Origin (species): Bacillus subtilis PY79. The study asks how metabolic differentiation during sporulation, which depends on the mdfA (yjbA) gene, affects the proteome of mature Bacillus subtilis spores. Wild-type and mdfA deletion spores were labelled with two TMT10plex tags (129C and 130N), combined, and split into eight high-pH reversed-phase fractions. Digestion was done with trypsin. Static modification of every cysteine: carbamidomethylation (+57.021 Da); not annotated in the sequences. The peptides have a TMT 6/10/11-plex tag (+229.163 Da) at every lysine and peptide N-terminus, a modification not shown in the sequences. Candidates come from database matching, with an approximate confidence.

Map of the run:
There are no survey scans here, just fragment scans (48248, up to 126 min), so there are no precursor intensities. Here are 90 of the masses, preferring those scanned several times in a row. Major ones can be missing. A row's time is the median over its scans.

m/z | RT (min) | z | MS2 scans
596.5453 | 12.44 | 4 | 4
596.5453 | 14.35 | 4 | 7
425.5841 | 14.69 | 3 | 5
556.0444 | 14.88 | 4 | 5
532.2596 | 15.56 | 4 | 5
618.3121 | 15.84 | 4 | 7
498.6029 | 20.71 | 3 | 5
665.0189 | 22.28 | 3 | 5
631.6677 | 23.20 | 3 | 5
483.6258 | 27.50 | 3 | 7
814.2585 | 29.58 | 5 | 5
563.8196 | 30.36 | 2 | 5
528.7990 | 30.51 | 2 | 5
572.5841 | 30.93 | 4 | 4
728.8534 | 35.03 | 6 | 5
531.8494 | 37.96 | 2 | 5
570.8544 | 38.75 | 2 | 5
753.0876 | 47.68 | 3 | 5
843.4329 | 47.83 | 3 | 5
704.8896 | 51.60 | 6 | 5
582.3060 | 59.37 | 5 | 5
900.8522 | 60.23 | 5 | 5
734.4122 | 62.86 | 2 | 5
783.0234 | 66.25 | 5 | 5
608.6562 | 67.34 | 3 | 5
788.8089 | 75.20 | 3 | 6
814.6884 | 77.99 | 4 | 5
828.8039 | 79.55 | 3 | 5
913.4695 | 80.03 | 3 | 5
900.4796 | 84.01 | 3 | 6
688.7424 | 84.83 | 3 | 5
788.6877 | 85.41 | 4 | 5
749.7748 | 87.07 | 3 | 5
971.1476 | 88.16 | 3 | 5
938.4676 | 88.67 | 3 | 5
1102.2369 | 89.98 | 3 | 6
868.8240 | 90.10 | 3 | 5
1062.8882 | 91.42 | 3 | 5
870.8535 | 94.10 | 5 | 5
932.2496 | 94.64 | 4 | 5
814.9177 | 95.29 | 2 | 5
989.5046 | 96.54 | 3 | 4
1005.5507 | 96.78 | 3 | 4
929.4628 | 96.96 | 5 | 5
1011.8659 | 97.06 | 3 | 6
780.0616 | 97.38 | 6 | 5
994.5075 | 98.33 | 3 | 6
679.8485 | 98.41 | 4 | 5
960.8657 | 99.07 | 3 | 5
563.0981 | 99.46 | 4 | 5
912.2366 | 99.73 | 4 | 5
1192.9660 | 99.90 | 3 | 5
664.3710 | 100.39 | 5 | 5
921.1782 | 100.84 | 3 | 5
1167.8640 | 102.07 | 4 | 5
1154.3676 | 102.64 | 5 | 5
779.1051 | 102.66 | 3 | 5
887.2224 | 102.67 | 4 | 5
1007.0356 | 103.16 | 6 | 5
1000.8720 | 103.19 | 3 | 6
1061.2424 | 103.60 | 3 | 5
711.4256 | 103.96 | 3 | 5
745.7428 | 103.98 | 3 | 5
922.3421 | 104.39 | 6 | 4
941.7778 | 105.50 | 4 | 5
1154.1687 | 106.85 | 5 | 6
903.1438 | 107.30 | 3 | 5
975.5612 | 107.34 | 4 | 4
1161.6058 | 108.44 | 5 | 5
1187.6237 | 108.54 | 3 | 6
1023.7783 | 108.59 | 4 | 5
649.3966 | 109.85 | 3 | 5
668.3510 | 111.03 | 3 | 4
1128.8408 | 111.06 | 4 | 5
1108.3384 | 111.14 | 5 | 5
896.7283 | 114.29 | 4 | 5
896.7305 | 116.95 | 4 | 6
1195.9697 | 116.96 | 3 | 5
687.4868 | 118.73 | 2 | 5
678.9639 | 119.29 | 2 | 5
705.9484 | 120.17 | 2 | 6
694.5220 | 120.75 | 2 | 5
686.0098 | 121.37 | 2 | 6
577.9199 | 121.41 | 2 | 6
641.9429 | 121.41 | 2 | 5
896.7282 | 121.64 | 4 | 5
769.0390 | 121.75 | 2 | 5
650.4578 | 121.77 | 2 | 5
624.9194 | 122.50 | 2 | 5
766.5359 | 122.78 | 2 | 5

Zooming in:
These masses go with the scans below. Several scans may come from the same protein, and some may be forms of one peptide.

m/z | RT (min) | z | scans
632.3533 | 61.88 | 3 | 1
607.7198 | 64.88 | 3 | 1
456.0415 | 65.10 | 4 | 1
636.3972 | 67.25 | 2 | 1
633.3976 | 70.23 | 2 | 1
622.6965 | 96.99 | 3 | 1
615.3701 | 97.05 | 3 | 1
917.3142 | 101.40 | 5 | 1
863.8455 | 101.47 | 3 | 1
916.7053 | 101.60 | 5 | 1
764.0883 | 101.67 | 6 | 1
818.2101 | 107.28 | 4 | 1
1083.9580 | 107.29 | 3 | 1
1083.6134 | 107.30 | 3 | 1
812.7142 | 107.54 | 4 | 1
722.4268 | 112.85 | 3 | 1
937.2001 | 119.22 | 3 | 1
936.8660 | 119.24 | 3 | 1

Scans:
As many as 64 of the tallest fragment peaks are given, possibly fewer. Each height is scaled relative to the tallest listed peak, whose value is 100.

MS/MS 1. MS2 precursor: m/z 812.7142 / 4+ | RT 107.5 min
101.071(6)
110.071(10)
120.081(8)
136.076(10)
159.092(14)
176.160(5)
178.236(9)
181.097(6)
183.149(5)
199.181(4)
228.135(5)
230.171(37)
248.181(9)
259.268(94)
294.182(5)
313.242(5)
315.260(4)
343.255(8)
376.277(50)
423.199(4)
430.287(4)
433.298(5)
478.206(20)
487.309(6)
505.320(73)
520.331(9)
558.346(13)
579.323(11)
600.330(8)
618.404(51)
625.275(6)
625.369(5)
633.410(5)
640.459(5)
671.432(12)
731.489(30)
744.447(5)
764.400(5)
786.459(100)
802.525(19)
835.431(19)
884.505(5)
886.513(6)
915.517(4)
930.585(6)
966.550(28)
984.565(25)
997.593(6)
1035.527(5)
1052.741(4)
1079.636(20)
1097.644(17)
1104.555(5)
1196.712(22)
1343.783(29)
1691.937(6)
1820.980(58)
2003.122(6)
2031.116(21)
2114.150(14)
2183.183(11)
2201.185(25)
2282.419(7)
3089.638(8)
Fragment assignments:
mz,ion
376.277,y1 +K
505.320,y2 +E
618.404,y3 +I
731.489,y4 +L
802.525,y5 +A
930.585,y6 +Q
343.255,b1 +L
430.287,b2 +S
558.346,b3 +Q
671.432,b4 +L
786.459,b5 +D
984.565,b7 +PT
1097.644,b8 +I
1196.712,b9 +V
1343.783,b10 +F
1691.937,b14
1820.980,b15 +E
2031.116,b17 +PI
487.309,y2-H2O
966.550,b7-H2O
1079.636,b8-H2O
2114.150,b18-H2O
2201.185,b19-H2O
315.260,a1
2003.122,a17
228.135,int(VQ)
478.206,int(PGHGE)
101.071,imm(Q)
110.071,imm(H)
120.081,imm(F)
230.171,whole tag
Peptide: LSQLDPTIVFPGHGEPITSVQALIEK (0.99)

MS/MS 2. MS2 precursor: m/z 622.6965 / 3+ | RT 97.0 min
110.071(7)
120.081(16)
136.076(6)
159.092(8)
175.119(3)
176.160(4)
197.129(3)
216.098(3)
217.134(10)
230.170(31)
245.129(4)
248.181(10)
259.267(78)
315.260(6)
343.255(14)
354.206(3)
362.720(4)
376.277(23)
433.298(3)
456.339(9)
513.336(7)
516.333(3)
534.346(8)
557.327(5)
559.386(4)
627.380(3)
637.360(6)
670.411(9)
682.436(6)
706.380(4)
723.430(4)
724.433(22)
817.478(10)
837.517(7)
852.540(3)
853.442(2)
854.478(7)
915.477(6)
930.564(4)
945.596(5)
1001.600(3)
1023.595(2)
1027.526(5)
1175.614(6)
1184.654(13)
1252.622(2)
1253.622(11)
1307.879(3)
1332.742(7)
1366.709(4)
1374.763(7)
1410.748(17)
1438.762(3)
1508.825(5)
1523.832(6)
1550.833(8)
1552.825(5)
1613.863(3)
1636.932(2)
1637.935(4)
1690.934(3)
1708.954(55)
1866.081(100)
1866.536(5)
Fragment assignments:
mz,ion
376.277,y1 +K
433.298,y2 +G
534.346,y3 +T
915.477,y6 +PFD(na)
1184.654,y9 +LGV
1410.748,y11 +PE
1523.832,y12 +L
343.255,b1 +L
456.339,b2 +L
682.436,b4 +PE
852.540,b6 +LG
1332.742,b10
516.333,y3-H2O
315.260,a1
1866.081,precursor
120.081,imm(F)
230.170,whole tag
Peptide: LLPELGVPFDTGK with a sodium ion in place of a proton (+21.982 Da) (unlocalised) (0.90)

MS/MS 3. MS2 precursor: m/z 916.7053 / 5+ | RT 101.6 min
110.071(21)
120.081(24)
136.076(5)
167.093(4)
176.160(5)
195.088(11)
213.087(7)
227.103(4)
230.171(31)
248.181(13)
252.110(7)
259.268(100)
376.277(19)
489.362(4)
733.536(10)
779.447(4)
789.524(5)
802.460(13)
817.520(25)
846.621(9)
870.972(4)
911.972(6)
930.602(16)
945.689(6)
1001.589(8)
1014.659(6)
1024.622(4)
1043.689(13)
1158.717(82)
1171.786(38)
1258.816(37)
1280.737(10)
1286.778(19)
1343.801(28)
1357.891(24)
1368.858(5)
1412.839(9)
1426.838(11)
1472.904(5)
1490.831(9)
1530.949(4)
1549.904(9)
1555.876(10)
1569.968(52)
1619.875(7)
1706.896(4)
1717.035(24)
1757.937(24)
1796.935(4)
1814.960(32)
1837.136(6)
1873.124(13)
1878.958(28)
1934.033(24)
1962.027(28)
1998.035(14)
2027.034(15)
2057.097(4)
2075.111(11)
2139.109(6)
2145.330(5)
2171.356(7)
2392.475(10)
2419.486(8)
Fragment assignments:
mz,ion
376.277,y1 +K
733.536,y2 +K
846.621,y3 +L
945.689,y4 +V
1171.786,y6 +PE
1258.816,y7 +S
1357.891,y8 +V
1472.904,y9 +D
1569.968,y10 +P
1717.035,y11 +F
1873.124,y13 +GV
817.520,b3 +TKE
930.602,b4 +I
1043.689,b5 +L
1158.717,b6 +D
1286.778,b7 +Q
1343.801,b8 +G
1490.831,b9 +M(ox)
1619.875,b10 +E
1706.896,b11 +S
1878.958,b13 +DG
2139.109,b15 +FI
1426.838,b9-CH4SO
1555.876,b10-CH4SO
1757.937,b12-CH4SO
1814.960,b13-CH4SO
1962.027,b14-CH4SO
2075.111,b15-CH4SO
789.524,a3
167.093,int(GH-CO)
195.088,int(GH)
213.087,int(PD)
227.103,int(PE)
252.110,int(GHG)
110.071,imm(H)
120.081,imm(F)
230.171,whole tag
Peptide: TKEILDQGM(ox)ESDGFIFNLGHGVFPDVSPEVLKK (0.99)

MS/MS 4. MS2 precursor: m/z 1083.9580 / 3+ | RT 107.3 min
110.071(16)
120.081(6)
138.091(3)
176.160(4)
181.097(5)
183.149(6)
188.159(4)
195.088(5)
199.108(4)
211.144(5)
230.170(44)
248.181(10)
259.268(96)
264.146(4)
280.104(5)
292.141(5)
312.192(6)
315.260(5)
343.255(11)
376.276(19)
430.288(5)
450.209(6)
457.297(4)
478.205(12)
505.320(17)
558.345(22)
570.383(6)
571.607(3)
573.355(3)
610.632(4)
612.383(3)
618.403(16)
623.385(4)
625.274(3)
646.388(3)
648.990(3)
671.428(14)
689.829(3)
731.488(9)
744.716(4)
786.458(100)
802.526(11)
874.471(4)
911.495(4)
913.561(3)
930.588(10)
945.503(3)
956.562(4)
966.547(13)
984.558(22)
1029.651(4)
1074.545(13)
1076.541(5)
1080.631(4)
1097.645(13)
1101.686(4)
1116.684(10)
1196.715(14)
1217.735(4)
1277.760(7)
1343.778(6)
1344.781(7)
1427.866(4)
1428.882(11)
Fragment assignments:
mz,ion
376.276,y1 +K
505.320,y2 +E
618.403,y3 +I
731.488,y4 +L
802.526,y5 +A
930.588,y6 +Q
1029.651,y7 +V
1116.684,y8 +S
1217.735,y9 +T
1427.866,y11 +PI
343.255,b1 +L
430.288,b2 +S
558.345,b3 +Q
671.428,b4 +L
786.458,b5 +D
984.558,b7 +PT
1097.645,b8 +I
1196.715,b9 +V
1343.778,b10 +F
913.561,y6-NH3
966.547,b7-H2O
315.260,a1
956.562,a7
181.097,int(PT-H2O)
183.149,int(PI-CO)
195.088,int(GH)
199.108,int(PT)
211.144,int(PI)
292.141,int(PGH)
312.192,int(PTI)
478.205,int(PGHGE)
110.071,imm(H)
120.081,imm(F)
230.170,whole tag
1344.781,b10 isotope
Peptide: LSQLDPTIVFPGHGEPITSVQALIEK isolated at M+2 (0.99)

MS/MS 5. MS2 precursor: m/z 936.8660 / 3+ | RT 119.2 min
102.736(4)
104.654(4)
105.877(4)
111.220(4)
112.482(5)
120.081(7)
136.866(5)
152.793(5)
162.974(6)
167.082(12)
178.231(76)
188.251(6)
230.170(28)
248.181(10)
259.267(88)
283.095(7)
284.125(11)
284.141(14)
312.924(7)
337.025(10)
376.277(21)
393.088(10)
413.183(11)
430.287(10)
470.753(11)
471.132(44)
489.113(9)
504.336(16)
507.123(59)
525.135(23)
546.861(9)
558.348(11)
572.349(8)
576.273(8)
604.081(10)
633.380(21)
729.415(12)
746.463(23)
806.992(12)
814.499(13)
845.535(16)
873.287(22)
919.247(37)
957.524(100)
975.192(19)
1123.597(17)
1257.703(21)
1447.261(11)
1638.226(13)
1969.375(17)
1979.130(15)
Fragment assignments:
mz,ion
376.277,y1 +K
504.336,y2 +Q
633.380,y3 +E
746.463,y4 +I
845.535,y5 +V
1257.703,y8 +PWE
430.287,b2 +TV
558.348,b3 +Q
729.415,b5 +GN
957.524,b7 +LD
1123.597,b9-H2O
413.183,int(PWE)
230.170,whole tag
Peptide: TVQGNLDPSILLAPWEVIEQK (0.99)

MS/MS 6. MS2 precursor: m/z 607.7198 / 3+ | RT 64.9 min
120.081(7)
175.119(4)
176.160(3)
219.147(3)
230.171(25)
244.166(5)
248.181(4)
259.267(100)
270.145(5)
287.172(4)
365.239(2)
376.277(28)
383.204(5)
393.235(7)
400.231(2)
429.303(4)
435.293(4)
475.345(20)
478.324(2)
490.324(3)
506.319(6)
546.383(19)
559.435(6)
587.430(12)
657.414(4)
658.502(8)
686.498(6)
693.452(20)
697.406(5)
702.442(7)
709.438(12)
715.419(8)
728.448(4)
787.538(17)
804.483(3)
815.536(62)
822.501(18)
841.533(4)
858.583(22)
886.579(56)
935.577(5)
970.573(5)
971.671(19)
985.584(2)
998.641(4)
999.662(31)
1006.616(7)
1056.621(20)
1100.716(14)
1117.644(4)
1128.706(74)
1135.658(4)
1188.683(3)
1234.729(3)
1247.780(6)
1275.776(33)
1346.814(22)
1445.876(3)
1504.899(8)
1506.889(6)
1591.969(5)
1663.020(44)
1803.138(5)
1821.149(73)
Fragment assignments:
mz,ion
376.277,y1 +K
475.345,y2 +V
546.383,y3 +A
693.452,y4 +F
822.501,y5 +E
935.577,y6 +I
1006.616,y7 +A
1135.658,y8 +E
1234.729,y9 +V
587.430,b1 +K
686.498,b2 +V
815.536,b3 +E
886.579,b4 +A
999.662,b5 +I
1128.706,b6 +E
1275.776,b7 +F
1346.814,b8 +A
1445.876,b9 +V
804.483,y5-H2O
1117.644,y8-H2O
559.435,a1
658.502,a2
858.583,a4
971.671,a5
1100.716,a6
1247.780,a7
1821.149,precursor
120.081,imm(F)
230.171,whole tag
Peptide: KVEAIEFAVK (0.99)

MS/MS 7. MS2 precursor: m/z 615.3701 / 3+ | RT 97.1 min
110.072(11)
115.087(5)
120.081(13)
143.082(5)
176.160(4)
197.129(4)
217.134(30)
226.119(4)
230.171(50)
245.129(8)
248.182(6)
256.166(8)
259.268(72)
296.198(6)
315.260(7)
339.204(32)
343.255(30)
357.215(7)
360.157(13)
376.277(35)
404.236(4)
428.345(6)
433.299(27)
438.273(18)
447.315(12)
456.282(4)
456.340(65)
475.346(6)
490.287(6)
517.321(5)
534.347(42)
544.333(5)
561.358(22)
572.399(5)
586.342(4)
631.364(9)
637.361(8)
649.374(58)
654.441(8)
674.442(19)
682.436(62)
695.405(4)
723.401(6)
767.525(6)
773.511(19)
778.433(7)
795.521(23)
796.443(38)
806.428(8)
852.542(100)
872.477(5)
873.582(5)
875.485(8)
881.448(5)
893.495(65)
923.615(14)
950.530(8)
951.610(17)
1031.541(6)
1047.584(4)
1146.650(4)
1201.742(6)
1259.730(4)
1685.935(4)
Compared with scan 2, the neutral mass is about 21.98 Da lighter. Shared peaks include that scan's b1, b2, b4, b6, y1, y2 and y3. Moved by the same mass: scan 2's y6 to 893.495.
Fragment assignments:
mz,ion
376.277,y1 +K
433.299,y2 +G
534.347,y3 +T
649.374,y4 +D
796.443,y5 +F
893.495,y6 +P
343.255,b1 +L
456.340,b2 +L
682.436,b4 +PE
795.521,b5 +L
852.542,b6 +G
951.610,b7 +V
517.321,y3-NH3
631.364,y4-H2O
778.433,y5-H2O
875.485,y6-H2O
637.361,y10-H2O 2+
315.260,a1
428.345,a2
654.441,a4
767.525,a5
923.615,a7
197.129,int(VP)
217.134,int(PF-CO)
245.129,int(PF)
360.157,int(PFD)
120.081,imm(F)
230.171,whole tag
Peptide: LLPELGVPFDTGK (0.99)

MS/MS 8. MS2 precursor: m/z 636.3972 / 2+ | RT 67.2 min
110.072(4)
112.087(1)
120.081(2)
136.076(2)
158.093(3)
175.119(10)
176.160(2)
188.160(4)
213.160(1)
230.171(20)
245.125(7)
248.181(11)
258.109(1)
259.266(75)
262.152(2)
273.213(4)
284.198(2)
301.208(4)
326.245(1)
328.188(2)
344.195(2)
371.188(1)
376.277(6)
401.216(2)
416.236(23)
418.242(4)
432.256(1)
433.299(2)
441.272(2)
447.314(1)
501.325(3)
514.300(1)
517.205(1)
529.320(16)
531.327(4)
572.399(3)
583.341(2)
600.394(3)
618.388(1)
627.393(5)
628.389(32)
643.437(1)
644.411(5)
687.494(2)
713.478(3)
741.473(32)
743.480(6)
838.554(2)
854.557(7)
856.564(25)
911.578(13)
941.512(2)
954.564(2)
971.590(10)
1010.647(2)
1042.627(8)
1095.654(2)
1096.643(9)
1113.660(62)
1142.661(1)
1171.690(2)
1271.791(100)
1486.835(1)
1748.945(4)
Fragment assignments:
mz,ion
175.119,y1 +R
262.152,y2 +S
418.242,y4 +GV
531.327,y5 +I
644.411,y6 +L
743.480,y7 +V
856.564,y8 +I
971.590,y9 +D
301.208,b1 +A
416.236,b2 +D
529.320,b3 +I
628.389,b4 +V
741.473,b5 +L
854.557,b6 +I
911.578,b7 +G
1010.647,b8 +V
158.093,y1-NH3
245.125,y2-NH3
344.195,y3-NH3
401.216,y4-NH3
514.300,y5-NH3
838.554,y8-H2O
954.564,y9-NH3
273.213,a1
501.325,a3
600.394,a4
713.478,a5
627.393,precursor-H2O 2+
1271.791,precursor
284.198,int(LIG)
326.245,int(IVL)
328.188,int(DIV)
441.272,int(DIVL)
112.087,imm(R-NH3)
230.171,whole tag
Peptide: ADIVLIGVSR (0.99)

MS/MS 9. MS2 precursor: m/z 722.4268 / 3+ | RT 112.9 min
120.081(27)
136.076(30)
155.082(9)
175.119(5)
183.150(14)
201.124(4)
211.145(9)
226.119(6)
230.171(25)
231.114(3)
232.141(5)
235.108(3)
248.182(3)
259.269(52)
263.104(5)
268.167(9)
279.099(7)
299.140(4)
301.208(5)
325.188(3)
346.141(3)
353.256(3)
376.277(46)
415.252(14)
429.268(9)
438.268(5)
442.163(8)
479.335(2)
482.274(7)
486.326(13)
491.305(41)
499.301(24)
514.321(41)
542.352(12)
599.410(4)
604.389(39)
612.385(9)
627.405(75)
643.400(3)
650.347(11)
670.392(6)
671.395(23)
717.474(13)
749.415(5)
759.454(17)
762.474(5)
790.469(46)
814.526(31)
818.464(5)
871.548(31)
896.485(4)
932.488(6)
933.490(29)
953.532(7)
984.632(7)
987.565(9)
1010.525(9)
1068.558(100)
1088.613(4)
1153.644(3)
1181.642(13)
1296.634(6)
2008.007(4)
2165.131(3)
Fragment assignments:
mz,ion
376.277,y1 +K
491.305,y2 +D
604.389,y3 +I
717.474,y4 +L
814.526,y5 +P
871.548,y6 +G
984.632,y7 +I
301.208,b1 +A
415.252,b2 +N
514.321,b3 +V
627.405,b4 +L
790.469,b5 +Y
953.532,b6 +Y
1068.558,b7 +D
1181.642,b8 +I
486.326,a3
599.410,a4
762.474,a5
1153.644,a8
155.082,int(GP)
183.150,int(PL-CO)
211.145,int(PL)
268.167,int(IGP)
279.099,int(YD)
442.163,int(YYD)
136.076,imm(Y)
230.171,whole tag
Peptide: ANVLYYDIIGPLIDK (0.99)

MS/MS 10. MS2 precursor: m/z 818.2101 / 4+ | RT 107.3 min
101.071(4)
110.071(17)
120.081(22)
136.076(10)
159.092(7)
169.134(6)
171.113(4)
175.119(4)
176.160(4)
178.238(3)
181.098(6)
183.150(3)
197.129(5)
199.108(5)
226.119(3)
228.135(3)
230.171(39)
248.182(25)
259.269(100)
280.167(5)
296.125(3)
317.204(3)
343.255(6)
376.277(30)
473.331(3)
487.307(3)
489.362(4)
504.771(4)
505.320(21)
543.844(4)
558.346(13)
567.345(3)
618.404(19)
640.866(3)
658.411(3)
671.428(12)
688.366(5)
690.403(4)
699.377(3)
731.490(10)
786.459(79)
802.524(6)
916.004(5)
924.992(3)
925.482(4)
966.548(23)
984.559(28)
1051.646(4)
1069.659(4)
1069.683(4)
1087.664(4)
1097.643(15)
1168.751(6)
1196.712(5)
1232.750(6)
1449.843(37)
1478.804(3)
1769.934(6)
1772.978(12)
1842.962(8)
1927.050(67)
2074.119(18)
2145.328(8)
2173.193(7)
Against scan 1, the neutral mass is about 21.98 Da heavier. Recurring here: scan 1's b7, b8, b9, y1, y2, y3, y4 and y5. Shifted by that mass: that scan's b15 to 1842.962.
Fragment assignments:
mz,ion
376.277,y1 +K
505.320,y2 +E
618.404,y3 +I
731.490,y4 +L
802.524,y5 +A
1772.978,y14
1927.050,y16 +PG
2074.119,y17 +F
2173.193,y18 +V
343.255,b1 +L
558.346,b3 +SQ
671.428,b4 +L
786.459,b5 +D
984.559,b7 +PT
1097.643,b8 +I
1196.712,b9 +V
1842.962,b15
487.307,y2-H2O
966.548,b7-H2O
171.113,int(PT-CO)
181.098,int(PT-H2O)
199.108,int(PT)
228.135,int(VQ)
101.071,imm(Q)
110.071,imm(H)
120.081,imm(F)
230.171,whole tag
Peptide: LSQLDPTIVFPGHGEPITSVQALIEK with a sodium ion in place of a proton (+21.982 Da) (unlocalised) (0.90)

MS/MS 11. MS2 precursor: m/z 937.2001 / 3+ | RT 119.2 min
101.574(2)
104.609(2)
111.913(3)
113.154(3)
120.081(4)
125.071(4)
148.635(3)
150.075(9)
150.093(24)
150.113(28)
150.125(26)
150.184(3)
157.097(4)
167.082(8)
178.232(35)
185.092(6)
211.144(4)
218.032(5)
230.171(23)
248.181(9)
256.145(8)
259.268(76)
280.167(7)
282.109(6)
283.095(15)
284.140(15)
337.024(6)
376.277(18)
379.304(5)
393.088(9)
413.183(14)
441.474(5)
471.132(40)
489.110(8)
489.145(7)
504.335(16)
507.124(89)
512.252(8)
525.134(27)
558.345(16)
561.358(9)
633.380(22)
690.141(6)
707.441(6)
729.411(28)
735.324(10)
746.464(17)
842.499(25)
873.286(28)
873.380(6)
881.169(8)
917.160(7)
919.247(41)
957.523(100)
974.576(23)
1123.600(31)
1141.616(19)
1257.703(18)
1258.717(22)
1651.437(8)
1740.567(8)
Fragment assignments:
mz,ion
376.277,y1 +K
504.335,y2 +Q
633.380,y3 +E
746.464,y4 +I
974.576,y6 +EV
1257.703,y8 +PW
558.345,b3 +TVQ
729.411,b5 +GN
842.499,b6 +L
957.523,b7 +D
1141.616,b9 +PS
1123.600,b9-H2O
413.183,int(PWE)
512.252,int(PWEV)
230.171,whole tag
1258.717,y8 isotope
Peptide: TVQGNLDPSILLAPWEVIEQK isolated at M+1 (0.99)

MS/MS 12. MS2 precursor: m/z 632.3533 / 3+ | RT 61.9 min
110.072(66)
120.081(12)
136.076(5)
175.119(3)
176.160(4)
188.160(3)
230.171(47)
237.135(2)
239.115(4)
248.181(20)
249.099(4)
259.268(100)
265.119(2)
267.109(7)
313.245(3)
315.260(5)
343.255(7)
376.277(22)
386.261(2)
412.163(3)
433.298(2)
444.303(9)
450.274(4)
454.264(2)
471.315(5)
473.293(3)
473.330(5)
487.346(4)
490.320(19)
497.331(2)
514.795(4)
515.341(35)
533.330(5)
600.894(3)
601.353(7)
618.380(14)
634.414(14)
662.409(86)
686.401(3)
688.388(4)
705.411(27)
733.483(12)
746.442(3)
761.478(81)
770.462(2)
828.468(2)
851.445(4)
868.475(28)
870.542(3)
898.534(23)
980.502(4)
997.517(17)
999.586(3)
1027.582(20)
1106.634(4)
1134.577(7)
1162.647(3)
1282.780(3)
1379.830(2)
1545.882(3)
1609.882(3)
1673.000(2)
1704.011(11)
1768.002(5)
Fragment assignments:
mz,ion
376.277,y1 +K
490.320,y2 +N
618.380,y3 +Q
705.411,y4 +S
868.475,y5 +Y
997.517,y6 +E
1134.577,y7 +H
343.255,b1 +L
444.303,b2 +T
515.341,b3 +A
662.409,b4 +F
761.478,b5 +V
898.534,b6 +H
1027.582,b7 +E
473.293,y2-NH3
601.353,y3-NH3
688.388,y4-NH3
851.445,y5-NH3
497.331,b3-H2O
315.260,a1
487.346,a3
634.414,a4
733.483,a5
870.542,a6
999.586,a7
237.135,int(VH)
239.115,int(HE-CO)
249.099,int(HE-H2O)
267.109,int(HE)
110.072,imm(H)
120.081,imm(F)
136.076,imm(Y)
230.171,whole tag
Peptide: LTAFVHEYSQNK (0.99)

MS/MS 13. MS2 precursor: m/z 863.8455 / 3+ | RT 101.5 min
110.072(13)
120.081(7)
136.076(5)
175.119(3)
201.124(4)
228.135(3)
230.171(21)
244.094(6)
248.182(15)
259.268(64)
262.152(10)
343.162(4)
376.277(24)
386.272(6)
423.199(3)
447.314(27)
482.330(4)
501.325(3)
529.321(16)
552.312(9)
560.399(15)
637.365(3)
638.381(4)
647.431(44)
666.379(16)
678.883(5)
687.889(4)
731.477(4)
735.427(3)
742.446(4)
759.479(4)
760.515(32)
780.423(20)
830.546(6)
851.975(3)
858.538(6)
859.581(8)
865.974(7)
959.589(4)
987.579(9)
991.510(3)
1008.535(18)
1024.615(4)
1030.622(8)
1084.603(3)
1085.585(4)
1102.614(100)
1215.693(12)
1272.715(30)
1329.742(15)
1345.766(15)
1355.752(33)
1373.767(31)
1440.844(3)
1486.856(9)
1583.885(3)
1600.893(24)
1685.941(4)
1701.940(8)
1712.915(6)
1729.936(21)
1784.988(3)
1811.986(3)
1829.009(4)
Fragment assignments:
mz,ion
376.277,y1 +K
447.314,y2 +A
560.399,y3 +L
647.431,y4 +S
760.515,y5 +I
859.581,y6 +V
386.272,b1 +R
759.479,b4 +IPY
858.538,b5 +V
987.579,b6 +E
1102.614,b7 +D
1215.693,b8 +I
1272.715,b9 +G
1373.767,b10 +T
1486.856,b11 +I
1600.893,b12 +N
1729.936,b13 +E
1829.009,b14 +V
482.330,b2-NH3
742.446,b4-NH3
1084.603,b7-H2O
1085.585,b7-NH3
1355.752,b10-H2O
1712.915,b13-NH3
1811.986,b14-NH3
731.477,a4
830.546,a5
959.589,a6
1345.766,a10
1701.940,a13
201.124,int(IS)
228.135,int(IN)
244.094,int(NE)
343.162,int(NEV)
136.076,imm(Y)
230.171,whole tag
Peptide: RIPYVEDIGTINEVISLAK isolated at M+1 (0.99)

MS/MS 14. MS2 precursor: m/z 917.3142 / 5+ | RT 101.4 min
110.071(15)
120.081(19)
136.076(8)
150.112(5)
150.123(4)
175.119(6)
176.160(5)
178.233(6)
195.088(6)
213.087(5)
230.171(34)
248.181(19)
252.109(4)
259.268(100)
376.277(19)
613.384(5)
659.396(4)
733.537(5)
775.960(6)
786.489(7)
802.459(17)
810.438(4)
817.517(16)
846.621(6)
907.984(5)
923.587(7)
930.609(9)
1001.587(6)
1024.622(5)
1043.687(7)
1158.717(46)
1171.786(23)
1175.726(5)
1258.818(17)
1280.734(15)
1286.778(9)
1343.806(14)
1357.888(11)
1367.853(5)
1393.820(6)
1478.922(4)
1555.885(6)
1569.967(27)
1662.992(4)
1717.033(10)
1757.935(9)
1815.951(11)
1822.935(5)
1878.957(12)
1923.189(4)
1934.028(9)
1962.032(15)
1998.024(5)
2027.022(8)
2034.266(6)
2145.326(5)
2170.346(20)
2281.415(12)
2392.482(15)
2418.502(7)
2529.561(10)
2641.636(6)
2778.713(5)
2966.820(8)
Fragment assignments:
mz,ion
376.277,y1 +K
733.537,y2 +K
846.621,y3 +L
1171.786,y6 +PEV
1258.818,y7 +S
1357.888,y8 +V
1569.967,y10 +PD
1717.033,y11 +F
817.517,b3 +TKE
930.609,b4 +I
1043.687,b5 +L
1158.717,b6 +D
1286.778,b7 +Q
1343.806,b8 +G
810.438,b10 2+ +M(ox)E
1878.957,b13 +SDG
1555.885,b10-CH4SO
1757.935,b12-CH4SO
1962.032,b14-CH4SO
252.109,int(GHG)
110.071,imm(H)
120.081,imm(F)
230.171,whole tag
Peptide: TKEILDQGM(ox)ESDGFIFNLGHGVFPDVSPEVLKK isolated at M+3 (0.80); TKEILDQGM(ox)ESDGFIFN(deam)LGHGVFPDVSPEVLKK isolated at M+2 (0.05)
The 1 Da shift has two readings: isotope or deamidation.

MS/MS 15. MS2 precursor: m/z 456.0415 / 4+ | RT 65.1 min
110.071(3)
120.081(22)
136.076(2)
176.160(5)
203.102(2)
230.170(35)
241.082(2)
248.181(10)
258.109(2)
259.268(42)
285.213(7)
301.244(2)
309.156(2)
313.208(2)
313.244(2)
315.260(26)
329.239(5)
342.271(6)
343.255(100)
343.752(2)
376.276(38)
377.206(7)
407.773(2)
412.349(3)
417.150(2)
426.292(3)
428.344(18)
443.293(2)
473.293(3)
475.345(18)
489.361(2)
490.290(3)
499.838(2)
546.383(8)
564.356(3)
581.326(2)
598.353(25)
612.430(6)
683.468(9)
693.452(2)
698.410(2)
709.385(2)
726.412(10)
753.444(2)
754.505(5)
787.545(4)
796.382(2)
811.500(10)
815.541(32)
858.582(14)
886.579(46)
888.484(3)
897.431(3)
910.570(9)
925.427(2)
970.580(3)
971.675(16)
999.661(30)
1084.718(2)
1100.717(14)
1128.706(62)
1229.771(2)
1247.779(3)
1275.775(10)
The same neutral mass as scan 6, at another charge and at about the same time. Recurring here: scan 6's b4, b5, b6, b7, y1, y2, y3 and y4.
Fragment assignments:
mz,ion
376.276,y1 +K
475.345,y2 +V
546.383,y3 +A
693.452,y4 +F
343.752,b2 2+ +KV
815.541,b3 +E
886.579,b4 +A
999.661,b5 +I
1128.706,b6 +E
1275.775,b7 +F
787.545,a3
858.582,a4
1100.717,a6
1247.779,a7
120.081,imm(F)
230.170,whole tag
Peptide: KVEAIEFAVK (0.98)

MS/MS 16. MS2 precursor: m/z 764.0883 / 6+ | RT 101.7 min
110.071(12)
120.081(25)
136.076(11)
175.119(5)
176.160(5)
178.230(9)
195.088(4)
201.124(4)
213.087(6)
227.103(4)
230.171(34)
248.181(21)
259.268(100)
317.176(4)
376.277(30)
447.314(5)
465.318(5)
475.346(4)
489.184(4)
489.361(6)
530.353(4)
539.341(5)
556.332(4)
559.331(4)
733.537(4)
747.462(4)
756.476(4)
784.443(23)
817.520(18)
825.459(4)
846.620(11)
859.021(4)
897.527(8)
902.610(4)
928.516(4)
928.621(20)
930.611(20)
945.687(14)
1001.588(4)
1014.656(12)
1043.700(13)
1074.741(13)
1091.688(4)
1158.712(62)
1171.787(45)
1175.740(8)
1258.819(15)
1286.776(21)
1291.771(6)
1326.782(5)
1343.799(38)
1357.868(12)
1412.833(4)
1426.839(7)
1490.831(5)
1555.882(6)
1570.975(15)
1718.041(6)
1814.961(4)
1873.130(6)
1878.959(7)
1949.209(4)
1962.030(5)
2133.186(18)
The same neutral mass as scan 3, in a different charge state and at about the same time. The peaks in common include scan 3's b13, y1, y2, y3, y4, y6, y7 and y13.
Fragment assignments:
mz,ion
376.277,y1 +K
733.537,y2 +K
846.620,y3 +L
945.687,y4 +V
1074.741,y5 +E
1171.787,y6 +P
1258.819,y7 +S
859.021,y11 2+
1873.130,y13 +GV
817.520,b3 +TKE
930.611,b4 +I
1043.700,b5 +L
1158.712,b6 +D
1286.776,b7 +Q
1343.799,b8 +G
1490.831,b9 +M(ox)
1878.959,b13
1326.782,b8-NH3
1426.839,b9-CH4SO
1555.882,b10-CH4SO
1814.961,b13-CH4SO
1962.030,b14-CH4SO
902.610,a4
195.088,int(GH)
213.087,int(PD)
227.103,int(PE)
110.071,imm(H)
120.081,imm(F)
230.171,whole tag
Peptide: TKEILDQGM(ox)ESDGFIFNLGHGVFPDVSPEVLKK (0.99)

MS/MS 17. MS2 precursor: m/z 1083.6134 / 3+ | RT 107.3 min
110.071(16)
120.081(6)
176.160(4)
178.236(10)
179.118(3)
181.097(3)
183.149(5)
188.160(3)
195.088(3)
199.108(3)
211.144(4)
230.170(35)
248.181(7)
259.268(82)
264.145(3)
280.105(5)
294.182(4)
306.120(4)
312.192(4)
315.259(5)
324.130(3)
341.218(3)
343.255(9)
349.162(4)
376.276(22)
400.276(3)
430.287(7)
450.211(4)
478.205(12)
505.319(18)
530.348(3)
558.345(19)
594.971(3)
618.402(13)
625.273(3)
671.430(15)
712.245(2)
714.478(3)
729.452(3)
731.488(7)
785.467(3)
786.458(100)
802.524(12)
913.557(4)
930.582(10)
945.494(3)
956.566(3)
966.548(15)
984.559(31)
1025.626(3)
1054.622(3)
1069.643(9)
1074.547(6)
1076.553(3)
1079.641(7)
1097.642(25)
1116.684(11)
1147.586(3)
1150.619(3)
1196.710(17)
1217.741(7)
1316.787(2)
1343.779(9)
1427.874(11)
Fragment assignments:
mz,ion
376.276,y1 +K
505.319,y2 +E
618.402,y3 +I
731.488,y4 +L
802.524,y5 +A
930.582,y6 +Q
1116.684,y8 +SV
1217.741,y9 +T
1427.874,y11 +PI
343.255,b1 +L
430.287,b2 +S
558.345,b3 +Q
671.430,b4 +L
786.458,b5 +D
984.559,b7 +PT
1097.642,b8 +I
1196.710,b9 +V
1343.779,b10 +F
913.557,y6-NH3
966.548,b7-H2O
1079.641,b8-H2O
315.259,a1
530.348,a3
956.566,a7
1069.643,a8
181.097,int(PT-H2O)
183.149,int(PI-CO)
195.088,int(GH)
199.108,int(PT)
211.144,int(PI)
294.182,int(PTI-H2O)
306.120,int(HGE-H2O)
312.192,int(PTI)
324.130,int(HGE)
349.162,int(PGHG)
478.205,int(PGHGE)
110.071,imm(H)
120.081,imm(F)
230.170,whole tag
Peptide: LSQLDPTIVFPGHGEPITSVQALIEK isolated at M+1 (0.99)

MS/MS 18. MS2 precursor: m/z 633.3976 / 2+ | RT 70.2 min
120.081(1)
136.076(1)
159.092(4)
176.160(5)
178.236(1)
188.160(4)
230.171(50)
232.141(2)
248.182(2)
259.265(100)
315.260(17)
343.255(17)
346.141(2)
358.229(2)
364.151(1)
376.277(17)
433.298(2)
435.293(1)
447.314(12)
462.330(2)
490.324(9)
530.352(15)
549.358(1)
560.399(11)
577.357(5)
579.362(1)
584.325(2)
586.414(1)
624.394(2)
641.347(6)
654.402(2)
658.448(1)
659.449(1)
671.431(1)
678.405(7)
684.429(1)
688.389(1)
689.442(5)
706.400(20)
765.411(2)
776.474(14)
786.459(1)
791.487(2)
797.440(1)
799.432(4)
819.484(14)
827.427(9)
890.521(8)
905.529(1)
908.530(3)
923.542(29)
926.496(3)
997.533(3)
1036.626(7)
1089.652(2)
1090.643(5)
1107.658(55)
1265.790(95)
Fragment assignments:
mz,ion
376.277,y1 +K
447.314,y2 +A
560.399,y3 +L
689.442,y4 +E
776.474,y5 +S
923.542,y6 +F
343.255,b1 +I
490.324,b2 +F
577.357,b3 +S
706.400,b4 +E
819.484,b5 +L
890.521,b6 +A
671.431,y4-H2O
905.529,y6-H2O
688.389,b4-H2O
315.260,a1
462.330,a2
549.358,a3
678.405,a4
791.487,a5
624.394,precursor-H2O 2+
1265.790,precursor
346.141,int(FSE-H2O)
364.151,int(FSE)
120.081,imm(F)
230.171,whole tag
Peptide: IFSELAK (0.99)

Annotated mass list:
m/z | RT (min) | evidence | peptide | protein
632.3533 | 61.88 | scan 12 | LTAFVHEYSQNK | hemE
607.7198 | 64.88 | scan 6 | KVEAIEFAVK | yqfL
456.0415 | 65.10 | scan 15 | KVEAIEFAVK | yqfL
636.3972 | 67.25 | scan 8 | ADIVLIGVSR | yqfL
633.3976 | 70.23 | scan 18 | IFSELAK | hemE
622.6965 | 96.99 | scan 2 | LLPELGVPFDTGK + a sodium ion in place of a proton (+21.982 Da) (site open) | yqjP
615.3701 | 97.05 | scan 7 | LLPELGVPFDTGK | yqjP
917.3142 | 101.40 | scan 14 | TKEILDQGM(ox)ESDGFIFNLGHGVFPDVSPEVLKK isolated at M+3 (uncertain) | hemE
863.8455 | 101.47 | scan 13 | RIPYVEDIGTINEVISLAK isolated at M+1 | yqfL
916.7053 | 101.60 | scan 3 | TKEILDQGM(ox)ESDGFIFNLGHGVFPDVSPEVLKK | hemE
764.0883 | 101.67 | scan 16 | TKEILDQGM(ox)ESDGFIFNLGHGVFPDVSPEVLKK | hemE
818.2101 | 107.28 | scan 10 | LSQLDPTIVFPGHGEPITSVQALIEK + a sodium ion in place of a proton (+21.982 Da) (site open) | yqjP
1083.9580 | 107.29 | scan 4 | LSQLDPTIVFPGHGEPITSVQALIEK isolated at M+2 | yqjP
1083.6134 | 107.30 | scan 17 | LSQLDPTIVFPGHGEPITSVQALIEK isolated at M+1 | yqjP
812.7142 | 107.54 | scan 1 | LSQLDPTIVFPGHGEPITSVQALIEK | yqjP
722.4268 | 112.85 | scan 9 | ANVLYYDIIGPLIDK | yqfL
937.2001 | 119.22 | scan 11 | TVQGNLDPSILLAPWEVIEQK isolated at M+1 | hemE
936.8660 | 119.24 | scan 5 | TVQGNLDPSILLAPWEVIEQK | hemE

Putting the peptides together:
- Scans 1, 2, 4, 7, 10 and 17: 2 peptides of Probable metallo-hydrolase YqjP (yqjP, P54553). These scans cover residues 112-124 and 219-244 of its 319 residues.
- Scans 3, 5, 11, 12, 14, 16 and 18: 4 peptides of Uroporphyrinogen decarboxylase (hemE, P32395). These scans cover residues 230-236 and 282-347 of its 353 residues.
- Scans 6, 8, 9, 13 and 15: 4 peptides of Putative pyruvate, phosphate dikinase regulatory protein (yqfL, P54470). These scans cover residues 39-57, 83-97, 123-132 and 145-154 of its 270 residues.